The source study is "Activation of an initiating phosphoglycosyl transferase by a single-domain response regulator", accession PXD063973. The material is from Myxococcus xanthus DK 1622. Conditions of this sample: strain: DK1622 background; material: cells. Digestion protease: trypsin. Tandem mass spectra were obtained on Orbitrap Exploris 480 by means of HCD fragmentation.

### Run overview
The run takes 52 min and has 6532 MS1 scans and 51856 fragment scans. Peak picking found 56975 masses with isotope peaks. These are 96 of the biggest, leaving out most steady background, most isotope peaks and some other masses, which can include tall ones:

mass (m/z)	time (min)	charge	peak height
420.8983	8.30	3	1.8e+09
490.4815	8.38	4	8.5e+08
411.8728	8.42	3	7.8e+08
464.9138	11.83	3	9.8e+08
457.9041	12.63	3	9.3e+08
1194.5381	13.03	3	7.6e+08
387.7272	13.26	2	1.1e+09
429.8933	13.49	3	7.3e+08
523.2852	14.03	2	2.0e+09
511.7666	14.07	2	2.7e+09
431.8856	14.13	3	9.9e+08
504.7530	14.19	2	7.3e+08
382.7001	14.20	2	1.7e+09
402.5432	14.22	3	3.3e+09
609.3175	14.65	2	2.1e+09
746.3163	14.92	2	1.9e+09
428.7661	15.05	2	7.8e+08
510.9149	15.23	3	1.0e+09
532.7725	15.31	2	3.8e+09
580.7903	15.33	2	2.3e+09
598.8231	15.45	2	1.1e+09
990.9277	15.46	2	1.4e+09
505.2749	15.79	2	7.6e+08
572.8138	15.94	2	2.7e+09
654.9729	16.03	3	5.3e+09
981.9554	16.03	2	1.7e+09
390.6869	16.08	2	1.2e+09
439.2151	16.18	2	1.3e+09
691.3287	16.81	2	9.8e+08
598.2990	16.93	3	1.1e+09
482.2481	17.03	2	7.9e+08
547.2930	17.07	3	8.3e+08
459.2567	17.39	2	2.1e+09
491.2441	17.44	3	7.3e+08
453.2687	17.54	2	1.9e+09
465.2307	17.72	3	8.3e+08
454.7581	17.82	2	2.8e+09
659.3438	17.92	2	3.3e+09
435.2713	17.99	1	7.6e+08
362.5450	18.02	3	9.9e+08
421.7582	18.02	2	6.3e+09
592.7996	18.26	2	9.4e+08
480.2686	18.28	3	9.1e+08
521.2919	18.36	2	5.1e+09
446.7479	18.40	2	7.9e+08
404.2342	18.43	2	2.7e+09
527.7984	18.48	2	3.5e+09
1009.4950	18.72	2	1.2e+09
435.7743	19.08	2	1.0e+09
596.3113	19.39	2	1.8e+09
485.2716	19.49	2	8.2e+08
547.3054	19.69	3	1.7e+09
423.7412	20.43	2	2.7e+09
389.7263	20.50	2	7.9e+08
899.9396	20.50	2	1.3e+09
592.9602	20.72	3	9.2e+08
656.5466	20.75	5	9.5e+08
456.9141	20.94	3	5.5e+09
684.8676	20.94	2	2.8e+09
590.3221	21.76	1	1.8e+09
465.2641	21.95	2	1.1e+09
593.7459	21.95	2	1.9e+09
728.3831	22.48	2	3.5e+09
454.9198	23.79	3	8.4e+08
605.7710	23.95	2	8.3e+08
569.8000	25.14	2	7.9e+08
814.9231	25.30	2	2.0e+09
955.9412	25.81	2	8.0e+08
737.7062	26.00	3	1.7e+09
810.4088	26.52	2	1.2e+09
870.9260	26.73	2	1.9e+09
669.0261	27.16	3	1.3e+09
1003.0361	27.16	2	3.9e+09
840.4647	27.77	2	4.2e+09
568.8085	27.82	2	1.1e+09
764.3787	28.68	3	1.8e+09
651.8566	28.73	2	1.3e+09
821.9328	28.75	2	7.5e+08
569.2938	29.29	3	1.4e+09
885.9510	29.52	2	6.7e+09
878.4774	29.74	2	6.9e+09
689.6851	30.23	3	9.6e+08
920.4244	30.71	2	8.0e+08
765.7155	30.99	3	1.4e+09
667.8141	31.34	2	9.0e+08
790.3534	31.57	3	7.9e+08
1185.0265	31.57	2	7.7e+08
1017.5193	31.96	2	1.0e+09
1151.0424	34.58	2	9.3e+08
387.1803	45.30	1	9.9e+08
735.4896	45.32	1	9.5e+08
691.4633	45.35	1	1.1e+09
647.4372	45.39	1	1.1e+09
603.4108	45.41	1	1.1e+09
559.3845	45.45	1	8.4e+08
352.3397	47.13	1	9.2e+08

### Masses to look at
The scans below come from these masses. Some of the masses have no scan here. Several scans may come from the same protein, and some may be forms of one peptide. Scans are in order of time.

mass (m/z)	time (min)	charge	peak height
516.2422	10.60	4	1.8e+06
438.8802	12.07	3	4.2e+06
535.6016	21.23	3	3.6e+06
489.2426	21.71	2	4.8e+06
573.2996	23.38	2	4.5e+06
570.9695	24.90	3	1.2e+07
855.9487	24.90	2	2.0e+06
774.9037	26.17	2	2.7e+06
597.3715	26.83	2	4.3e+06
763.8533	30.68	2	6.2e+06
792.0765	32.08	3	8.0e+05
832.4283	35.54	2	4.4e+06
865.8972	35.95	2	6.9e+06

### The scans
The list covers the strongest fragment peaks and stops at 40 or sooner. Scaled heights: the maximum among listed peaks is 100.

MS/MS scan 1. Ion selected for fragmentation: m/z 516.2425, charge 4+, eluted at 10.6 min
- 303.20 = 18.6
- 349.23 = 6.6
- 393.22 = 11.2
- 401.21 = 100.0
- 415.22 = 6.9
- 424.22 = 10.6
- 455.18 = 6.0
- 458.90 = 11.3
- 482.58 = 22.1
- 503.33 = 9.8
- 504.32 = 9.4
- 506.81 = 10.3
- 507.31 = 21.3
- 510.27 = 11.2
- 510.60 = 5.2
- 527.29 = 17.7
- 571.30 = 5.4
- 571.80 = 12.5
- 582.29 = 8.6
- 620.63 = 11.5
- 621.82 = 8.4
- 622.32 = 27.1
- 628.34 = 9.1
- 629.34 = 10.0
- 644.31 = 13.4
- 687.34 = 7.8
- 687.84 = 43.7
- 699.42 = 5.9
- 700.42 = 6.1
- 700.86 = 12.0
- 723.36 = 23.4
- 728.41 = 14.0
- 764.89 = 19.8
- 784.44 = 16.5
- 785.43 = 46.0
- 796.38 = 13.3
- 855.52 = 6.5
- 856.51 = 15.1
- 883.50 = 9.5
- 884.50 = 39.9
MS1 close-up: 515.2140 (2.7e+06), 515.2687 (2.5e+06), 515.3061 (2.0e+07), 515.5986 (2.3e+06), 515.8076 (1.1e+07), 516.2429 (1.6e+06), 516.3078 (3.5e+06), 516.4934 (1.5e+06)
Peak annotations:
y6^2	349.23
y12^2	700.86
y14^2 +GA	764.89
y14^3	510.27
y16^3 +SE	582.29
y17^3 +D	620.63
y18^3 +A	644.31
Sequence: MADSEGASEDKEDVAPVRR
Assignment confidence: probable
Probable co-eluting peptide: RVVGDTVGVK (2+, m/z 515.31): y3 303.20, b5 527.29, b6 628.34, b8 784.44, b9 883.50

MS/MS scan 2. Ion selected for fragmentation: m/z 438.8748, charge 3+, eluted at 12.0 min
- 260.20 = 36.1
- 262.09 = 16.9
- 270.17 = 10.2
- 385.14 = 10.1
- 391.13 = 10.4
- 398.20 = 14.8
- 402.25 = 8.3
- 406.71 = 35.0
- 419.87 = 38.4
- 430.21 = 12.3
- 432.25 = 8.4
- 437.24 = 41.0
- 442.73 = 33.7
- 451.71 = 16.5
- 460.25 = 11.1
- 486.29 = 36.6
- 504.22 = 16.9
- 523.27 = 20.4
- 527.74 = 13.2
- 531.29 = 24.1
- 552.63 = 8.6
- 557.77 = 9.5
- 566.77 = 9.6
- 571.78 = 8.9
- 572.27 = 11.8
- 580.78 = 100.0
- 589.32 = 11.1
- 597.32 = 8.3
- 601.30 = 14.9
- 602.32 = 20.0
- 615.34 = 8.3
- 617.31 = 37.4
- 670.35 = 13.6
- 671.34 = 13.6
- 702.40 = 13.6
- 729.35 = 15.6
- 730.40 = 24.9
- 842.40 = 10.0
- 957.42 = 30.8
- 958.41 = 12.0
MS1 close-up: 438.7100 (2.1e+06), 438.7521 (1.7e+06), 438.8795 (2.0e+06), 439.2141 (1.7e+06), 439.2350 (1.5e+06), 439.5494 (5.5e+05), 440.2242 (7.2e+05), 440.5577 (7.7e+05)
Peak annotations:
y4^2	270.17
y7^2 +TED	442.73
Sequence: (pyro)-QDGFTEDHKVR
Assignment confidence: uncertain

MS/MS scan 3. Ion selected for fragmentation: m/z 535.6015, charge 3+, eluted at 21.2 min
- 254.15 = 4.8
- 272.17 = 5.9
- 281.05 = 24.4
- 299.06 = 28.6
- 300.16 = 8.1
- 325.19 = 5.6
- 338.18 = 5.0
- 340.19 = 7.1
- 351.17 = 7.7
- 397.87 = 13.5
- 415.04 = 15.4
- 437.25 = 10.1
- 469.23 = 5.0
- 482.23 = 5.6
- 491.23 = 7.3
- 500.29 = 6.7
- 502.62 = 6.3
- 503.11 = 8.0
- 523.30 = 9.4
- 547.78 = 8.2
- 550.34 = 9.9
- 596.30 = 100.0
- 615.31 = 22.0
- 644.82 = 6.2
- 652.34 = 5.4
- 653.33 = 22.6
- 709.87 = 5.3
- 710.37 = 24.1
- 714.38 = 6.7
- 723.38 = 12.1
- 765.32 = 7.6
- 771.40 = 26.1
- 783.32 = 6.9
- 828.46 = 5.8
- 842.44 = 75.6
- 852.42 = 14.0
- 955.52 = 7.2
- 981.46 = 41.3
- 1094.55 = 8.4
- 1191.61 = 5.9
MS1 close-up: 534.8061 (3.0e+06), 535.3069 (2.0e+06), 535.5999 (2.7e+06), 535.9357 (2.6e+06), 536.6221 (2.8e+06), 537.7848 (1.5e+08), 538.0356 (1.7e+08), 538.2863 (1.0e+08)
Peak annotations:
y4	523.30
y5 +E	652.34
y6 +A	723.38
y7 +E	852.42
y8 +E	981.46
y8^2	491.23
y9 +I	1094.55
y9^2	547.78
y10 +P	1191.61
y10^2	596.30
y11^2 +N	653.33
y12^2 +L	709.87
b3 +ADL	300.16
y8-18^2	482.23
y11-17^2	644.82
int LNP	325.19
int PIE	340.19
int PIEE	469.23
Sequence: ADLNPIEEAEGYKR
Assignment confidence: secure

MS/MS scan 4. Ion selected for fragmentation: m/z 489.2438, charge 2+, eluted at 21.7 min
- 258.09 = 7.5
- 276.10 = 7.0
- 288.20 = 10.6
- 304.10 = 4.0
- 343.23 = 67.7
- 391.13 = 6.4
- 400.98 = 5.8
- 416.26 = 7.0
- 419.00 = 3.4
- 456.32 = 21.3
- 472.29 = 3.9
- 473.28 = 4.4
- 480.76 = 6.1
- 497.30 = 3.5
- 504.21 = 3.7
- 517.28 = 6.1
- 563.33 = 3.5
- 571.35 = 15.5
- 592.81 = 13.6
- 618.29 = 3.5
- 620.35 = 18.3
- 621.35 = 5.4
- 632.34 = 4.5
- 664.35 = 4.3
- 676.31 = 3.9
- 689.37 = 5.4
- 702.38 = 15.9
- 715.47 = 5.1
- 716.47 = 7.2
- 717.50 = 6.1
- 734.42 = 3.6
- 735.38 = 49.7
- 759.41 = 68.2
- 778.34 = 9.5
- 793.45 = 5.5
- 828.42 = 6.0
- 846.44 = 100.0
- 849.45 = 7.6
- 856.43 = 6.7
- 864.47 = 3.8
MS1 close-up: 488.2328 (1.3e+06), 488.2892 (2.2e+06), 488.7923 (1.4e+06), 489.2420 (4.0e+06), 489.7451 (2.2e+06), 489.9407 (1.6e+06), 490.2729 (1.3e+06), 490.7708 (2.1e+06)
Peak annotations:
y3 +PVK	343.23
y4 +L	456.32
y5 +D	571.35
y6 +M	702.38
y7 +G	759.41
y8 +S	846.44
b3 +MSG	276.10
b3-18	258.09
int GMD	304.10
int SGMD	391.13
Sequence: MSGMDLPVK
Assignment confidence: secure

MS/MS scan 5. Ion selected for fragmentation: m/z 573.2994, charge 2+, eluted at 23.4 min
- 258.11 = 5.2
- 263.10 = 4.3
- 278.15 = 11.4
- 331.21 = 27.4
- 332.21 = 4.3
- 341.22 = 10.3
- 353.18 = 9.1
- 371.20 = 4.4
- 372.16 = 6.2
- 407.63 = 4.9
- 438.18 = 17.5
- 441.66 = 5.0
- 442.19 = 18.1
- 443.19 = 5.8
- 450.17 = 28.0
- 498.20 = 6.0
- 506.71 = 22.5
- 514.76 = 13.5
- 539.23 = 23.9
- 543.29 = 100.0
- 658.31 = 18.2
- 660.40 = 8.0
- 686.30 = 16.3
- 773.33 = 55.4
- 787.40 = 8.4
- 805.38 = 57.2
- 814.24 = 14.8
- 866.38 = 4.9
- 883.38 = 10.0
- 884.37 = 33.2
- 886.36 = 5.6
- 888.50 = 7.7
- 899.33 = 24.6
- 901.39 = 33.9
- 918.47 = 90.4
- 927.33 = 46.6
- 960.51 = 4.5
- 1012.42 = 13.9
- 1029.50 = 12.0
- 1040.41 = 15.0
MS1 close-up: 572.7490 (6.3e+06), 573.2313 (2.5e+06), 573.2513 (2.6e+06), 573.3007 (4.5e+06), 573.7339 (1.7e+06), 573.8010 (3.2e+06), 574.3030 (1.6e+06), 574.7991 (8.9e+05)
Peak annotations:
y3 +GVR	331.21
y5 +PD	543.29
y6 +D	658.31
y7 +F	805.38
y8 +I	918.47
b3 +VQI	341.22
y9-17	1029.50
y9-18^2	514.76
int FD	263.10
Sequence: VQIFDPDGVR
Assignment confidence: secure
Probable co-eluting peptide: GWQSFTC(cam)MK (2+, m/z 572.75): y2 278.15, y3 438.18, y4 539.23, y5 686.30, y6 773.33, y7 901.39

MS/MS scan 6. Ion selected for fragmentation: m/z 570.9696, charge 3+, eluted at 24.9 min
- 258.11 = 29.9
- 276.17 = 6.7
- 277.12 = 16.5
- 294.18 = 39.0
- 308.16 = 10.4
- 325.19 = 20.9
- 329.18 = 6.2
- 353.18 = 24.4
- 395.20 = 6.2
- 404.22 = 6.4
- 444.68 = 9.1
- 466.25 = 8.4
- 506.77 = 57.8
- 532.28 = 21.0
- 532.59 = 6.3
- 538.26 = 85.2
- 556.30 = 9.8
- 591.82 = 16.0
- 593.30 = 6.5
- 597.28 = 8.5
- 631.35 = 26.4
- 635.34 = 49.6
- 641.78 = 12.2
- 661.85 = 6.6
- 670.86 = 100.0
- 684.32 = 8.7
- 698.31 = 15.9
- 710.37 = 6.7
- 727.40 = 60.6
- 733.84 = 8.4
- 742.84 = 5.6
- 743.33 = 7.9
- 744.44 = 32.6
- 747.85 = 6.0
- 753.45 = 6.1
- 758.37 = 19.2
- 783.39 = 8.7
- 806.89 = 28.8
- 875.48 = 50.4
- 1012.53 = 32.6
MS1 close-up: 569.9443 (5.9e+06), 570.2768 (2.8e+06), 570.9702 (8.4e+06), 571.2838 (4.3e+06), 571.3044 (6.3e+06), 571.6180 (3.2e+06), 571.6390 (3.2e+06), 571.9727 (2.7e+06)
Peak annotations:
y2 +TR	276.17
y3 +Q	404.22
y4 +Q	532.28
y5 +V	631.35
y6 +I	744.44
y7 +M	875.48
y8 +H	1012.53
y8^2	506.77
y9^2 +V	556.30
y10^2 +A	591.82
y11^2 +S	635.34
y12^2 +A	670.86
y13^2 +I	727.40
b2 +EQ	258.11
y12-18^2	661.85
b3-18	353.18
int ASAV	329.18
int SAVH	395.20
Sequence: EQIASAVHMIVQQTR
Assignment confidence: secure

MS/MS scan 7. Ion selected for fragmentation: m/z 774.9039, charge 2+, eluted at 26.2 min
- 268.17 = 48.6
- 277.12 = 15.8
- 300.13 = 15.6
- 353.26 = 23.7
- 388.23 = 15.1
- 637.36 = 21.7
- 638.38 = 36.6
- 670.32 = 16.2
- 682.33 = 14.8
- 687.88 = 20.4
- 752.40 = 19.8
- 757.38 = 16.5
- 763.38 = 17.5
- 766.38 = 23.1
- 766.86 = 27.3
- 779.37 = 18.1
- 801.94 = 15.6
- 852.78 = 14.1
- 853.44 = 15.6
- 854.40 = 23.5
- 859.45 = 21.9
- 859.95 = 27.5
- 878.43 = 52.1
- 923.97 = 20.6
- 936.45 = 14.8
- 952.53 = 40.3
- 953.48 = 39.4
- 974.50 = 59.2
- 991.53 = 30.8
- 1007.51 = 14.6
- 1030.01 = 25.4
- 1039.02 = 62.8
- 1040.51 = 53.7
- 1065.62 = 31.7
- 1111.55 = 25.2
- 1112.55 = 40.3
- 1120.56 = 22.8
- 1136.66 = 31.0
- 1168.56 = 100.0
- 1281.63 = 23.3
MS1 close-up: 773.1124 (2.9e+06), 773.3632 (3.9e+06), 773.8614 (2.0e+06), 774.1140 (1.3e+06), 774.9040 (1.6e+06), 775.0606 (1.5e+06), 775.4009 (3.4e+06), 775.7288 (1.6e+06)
Peak annotations:
y7	854.40
y8 +V	953.48
y9 +S	1040.51
y10 +A	1111.55
y11 +G	1168.56
y12 +L	1281.63
b3 +GPL	268.17
y8-17	936.45
prec-17^2	766.38
Sequence: GPLLGASVESQFTSR
Assignment confidence: probable

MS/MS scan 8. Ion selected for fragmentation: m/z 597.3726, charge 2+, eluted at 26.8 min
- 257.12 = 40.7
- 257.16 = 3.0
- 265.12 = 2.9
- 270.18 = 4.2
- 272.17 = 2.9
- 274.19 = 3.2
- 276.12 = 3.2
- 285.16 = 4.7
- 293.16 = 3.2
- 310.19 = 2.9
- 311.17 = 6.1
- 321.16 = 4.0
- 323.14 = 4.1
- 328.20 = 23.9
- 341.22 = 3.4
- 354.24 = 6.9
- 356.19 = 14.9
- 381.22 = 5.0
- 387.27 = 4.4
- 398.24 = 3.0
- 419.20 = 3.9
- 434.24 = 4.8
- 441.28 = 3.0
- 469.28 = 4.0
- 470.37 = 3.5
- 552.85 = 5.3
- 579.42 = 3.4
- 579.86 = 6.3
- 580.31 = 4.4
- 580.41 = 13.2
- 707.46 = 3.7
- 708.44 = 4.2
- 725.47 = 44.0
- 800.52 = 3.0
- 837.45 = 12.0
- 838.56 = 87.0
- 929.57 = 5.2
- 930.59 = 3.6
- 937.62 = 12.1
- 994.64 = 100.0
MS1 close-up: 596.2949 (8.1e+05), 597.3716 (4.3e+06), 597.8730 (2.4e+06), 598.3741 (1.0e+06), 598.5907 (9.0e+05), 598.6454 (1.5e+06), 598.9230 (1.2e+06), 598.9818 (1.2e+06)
Peak annotations:
y2 +VR	274.19
y3 +L	387.27
y6 +QPI	725.47
y7 +L	838.56
y8 +V	937.62
y9 +G	994.64
b3 +AQG	257.12
b4 +V	356.19
b5 +L	469.28
y2-17	257.16
y6-17	708.44
b6-17	580.31
a4	328.20
a5	441.28
int GVL	270.18
int QGV	285.16
int VLQ	341.22
int QGVL	398.24
Sequence: AQGVLQPILVR
Assignment confidence: secure

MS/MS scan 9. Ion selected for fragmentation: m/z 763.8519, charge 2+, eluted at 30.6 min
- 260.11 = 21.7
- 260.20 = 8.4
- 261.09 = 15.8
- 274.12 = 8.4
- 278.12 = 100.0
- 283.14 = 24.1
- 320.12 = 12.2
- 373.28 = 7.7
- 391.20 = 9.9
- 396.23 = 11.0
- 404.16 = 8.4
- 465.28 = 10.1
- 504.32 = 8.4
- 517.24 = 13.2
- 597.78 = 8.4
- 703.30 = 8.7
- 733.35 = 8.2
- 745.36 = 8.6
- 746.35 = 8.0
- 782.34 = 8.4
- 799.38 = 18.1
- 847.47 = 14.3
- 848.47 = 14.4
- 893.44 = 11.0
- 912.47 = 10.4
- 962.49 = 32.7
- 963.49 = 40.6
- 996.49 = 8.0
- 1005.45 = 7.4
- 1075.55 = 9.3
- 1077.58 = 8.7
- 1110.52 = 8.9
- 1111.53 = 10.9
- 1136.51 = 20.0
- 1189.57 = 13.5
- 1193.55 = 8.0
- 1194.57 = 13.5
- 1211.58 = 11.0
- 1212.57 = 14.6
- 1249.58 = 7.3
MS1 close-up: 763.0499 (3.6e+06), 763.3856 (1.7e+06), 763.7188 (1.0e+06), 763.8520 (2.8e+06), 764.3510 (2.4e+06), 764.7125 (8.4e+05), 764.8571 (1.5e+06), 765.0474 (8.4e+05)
Peak annotations:
y2 +C(cam)V	278.12
y3 +I	391.20
y11	1189.57
b7	733.35
b10 +TGN	1005.45
b11 +M	1136.51
b12 +I	1249.58
y2-18	260.11
b3-18	320.12
int PGQ	283.14
int PGQI	396.23
int TGNM	404.16
Sequence: SSYPGQITGNMIC(cam)V
Assignment confidence: probable

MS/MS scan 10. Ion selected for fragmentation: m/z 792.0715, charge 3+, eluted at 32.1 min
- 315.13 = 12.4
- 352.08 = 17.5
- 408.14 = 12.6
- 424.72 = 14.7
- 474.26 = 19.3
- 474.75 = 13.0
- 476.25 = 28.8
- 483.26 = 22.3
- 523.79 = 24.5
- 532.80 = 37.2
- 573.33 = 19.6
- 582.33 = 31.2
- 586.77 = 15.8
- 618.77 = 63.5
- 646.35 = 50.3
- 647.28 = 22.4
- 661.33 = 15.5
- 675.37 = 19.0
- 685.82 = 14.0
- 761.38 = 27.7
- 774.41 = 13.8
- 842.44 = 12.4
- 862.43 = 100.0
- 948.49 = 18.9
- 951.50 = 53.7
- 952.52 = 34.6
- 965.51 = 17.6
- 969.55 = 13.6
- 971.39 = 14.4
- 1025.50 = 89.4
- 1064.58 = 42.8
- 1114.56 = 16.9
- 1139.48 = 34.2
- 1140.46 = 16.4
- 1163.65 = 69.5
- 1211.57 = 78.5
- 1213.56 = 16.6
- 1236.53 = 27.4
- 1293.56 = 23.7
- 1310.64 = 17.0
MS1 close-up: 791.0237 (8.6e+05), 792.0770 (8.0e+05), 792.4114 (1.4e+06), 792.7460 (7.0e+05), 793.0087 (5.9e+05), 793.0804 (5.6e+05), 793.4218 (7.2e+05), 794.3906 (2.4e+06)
Peak annotations:
y4	476.25
y6 +GL	646.35
y7 +D	761.38
y8 +T	862.43
y9 +Y	1025.50
y10 +W	1211.57
y11 +V	1310.64
b9	965.51
b9^2	483.26
b10 +V	1064.58
b10^2	532.80
b11 +V	1163.65
b11^2	582.33
b12^2 +W	675.37
y20-18^2	1114.56
b8-18^2	424.72
b9-17	948.49
b9-18^2	474.26
b9-17^2	474.75
b10-18^2	523.79
b11-18^2	573.33
Sequence: QAQLRPGDVVVWYTDGLTEAR
Assignment confidence: probable

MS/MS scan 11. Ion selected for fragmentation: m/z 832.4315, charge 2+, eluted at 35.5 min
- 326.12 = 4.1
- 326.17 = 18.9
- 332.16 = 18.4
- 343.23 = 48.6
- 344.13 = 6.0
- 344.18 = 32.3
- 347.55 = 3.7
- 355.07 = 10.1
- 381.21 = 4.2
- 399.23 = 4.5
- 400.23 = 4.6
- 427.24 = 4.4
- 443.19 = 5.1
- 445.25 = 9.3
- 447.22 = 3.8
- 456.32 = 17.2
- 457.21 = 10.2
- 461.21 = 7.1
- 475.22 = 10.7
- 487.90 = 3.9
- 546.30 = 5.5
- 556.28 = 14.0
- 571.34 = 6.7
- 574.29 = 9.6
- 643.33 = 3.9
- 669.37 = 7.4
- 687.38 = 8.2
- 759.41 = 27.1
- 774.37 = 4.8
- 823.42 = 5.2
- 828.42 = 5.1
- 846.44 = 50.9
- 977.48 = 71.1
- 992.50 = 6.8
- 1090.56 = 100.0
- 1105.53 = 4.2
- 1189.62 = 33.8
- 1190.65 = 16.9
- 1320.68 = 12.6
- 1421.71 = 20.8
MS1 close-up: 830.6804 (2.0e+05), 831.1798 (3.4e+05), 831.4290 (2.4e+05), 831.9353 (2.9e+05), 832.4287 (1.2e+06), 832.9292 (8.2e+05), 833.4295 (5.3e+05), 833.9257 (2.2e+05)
Relative to scan 4, this peptide measures about 686.38 Da heavier. Recurring here: scan 4's y3, y4, y5, y7 and y8.
Peak annotations:
y3 +PVK	343.23
y4 +L	456.32
y5 +D	571.34
y7 +GM	759.41
y8 +S	846.44
y9 +M	977.48
y10 +L	1090.56
y11 +V	1189.62
y12 +M	1320.68
y13 +T	1421.71
b3 +LET	344.18
b4 +M	475.22
b5 +V	574.29
b6 +L	687.38
y8-18	828.42
b3-18	326.17
b4-18	457.21
b5-18	556.28
b6-18	669.37
a5	546.30
prec-18^2	823.42
int TMV	332.16
int TMVL	445.25
int ETMV	461.21
Sequence: LETMVLMSGMDLPVK
Assignment confidence: probable

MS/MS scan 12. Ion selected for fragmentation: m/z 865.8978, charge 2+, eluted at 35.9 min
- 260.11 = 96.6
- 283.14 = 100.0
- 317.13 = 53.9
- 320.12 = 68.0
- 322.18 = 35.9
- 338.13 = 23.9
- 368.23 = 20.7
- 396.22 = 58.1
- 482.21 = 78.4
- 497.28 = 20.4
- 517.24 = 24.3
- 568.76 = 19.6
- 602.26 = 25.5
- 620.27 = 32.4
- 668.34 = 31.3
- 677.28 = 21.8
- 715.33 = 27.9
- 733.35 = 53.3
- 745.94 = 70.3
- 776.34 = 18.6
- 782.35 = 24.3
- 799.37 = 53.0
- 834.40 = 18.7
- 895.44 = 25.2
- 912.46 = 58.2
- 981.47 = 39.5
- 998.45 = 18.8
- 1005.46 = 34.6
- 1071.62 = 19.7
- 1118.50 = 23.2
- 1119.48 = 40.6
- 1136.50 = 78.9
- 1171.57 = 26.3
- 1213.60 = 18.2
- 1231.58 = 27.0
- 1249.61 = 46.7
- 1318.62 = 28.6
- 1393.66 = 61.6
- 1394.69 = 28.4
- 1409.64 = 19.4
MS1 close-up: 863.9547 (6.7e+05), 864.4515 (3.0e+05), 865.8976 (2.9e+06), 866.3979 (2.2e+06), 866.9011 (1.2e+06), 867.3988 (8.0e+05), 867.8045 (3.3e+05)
Against scan 9, this peptide measures about 204.09 Da heavier. Recurring here: that scan's b7, b10, b11 and b12. Shifted by that mass: that scan's y2 to 482.21 (y4 here), y11 to 1393.66 (y13 here).
Peak annotations:
y3 +VGF	322.18
y4 +C(cam)	482.21
y9	998.45
y13	1393.66
b3 +SSY	338.13
b6 +PGQ	620.27
b7 +I	733.35
b8 +T	834.40
b10 +GN	1005.46
b11 +M	1136.50
b12 +I	1249.61
b13 +C(cam)	1409.64
b3-18	320.12
b6-18	602.26
b7-18	715.33
b11-18	1118.50
b11-17	1119.48
b12-18	1231.58
int C(cam)V	260.11
int PGQ	283.14
int C(cam)VG	317.13
int PGQI	396.22
int PGQIT	497.28
Sequence: SSYPGQITGNMIC(cam)VGF
Assignment confidence: secure

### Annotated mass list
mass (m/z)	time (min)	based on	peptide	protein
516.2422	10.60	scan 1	MADSEGASEDKEDVAPVRR	HAMP domain protein (Q1D3P3)
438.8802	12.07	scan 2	(pyro)-QDGFTEDHKVR (uncertain)	Type II/IV secretion system protein (Q1D7R3), if the peptide is right
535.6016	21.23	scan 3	ADLNPIEEAEGYKR	parB
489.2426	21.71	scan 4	MSGMDLPVK	Type II/IV secretion system protein (Q1D7R3)
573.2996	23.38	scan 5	VQIFDPDGVR	HAMP domain protein (Q1D3P3)
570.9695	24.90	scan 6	EQIASAVHMIVQQTR	Type II/IV secretion system protein (Q1D7R3)
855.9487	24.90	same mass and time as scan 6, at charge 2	EQIASAVHMIVQQTR	Type II/IV secretion system protein (Q1D7R3)
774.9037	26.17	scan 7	GPLLGASVESQFTSR	HAMP domain protein (Q1D3P3)
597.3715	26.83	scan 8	AQGVLQPILVR	parB
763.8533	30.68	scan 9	SSYPGQITGNMIC(cam)V	Trypsin (P00761) of Sus scrofa, a contaminant
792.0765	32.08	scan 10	QAQLRPGDVVVWYTDGLTEAR	HAMP domain protein (Q1D3P3)
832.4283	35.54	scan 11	LETMVLMSGMDLPVK	Type II/IV secretion system protein (Q1D7R3)
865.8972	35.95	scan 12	SSYPGQITGNMIC(cam)VGF	Trypsin (P00761) of Sus scrofa, a contaminant

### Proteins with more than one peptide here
- Scans 1, 5, 7 and 10: 4 peptides of HAMP domain protein (MXAN_4562, Q1D3P3). These scans cover residues 169-197 and 497-532 of its 591 residues.
- Scans 3 and 8: 2 peptides of Chromosome-partitioning protein ParB (parB, Q1CVJ4). These scans cover residues 71-81 and 131-144 of its 296 residues.
- Scans 4, 6 and 11: 3 peptides of Type II/IV secretion system protein (MXAN_3107, Q1D7R3). These scans cover residues 490-504 and 508-522 of its 595 residues. Scan 2 may belong here too.
- Scans 9 and 12: 2 peptides of Trypsin (P00761, Sus scrofa), a common contaminant. These scans cover residues 158-173 of its 231 residues.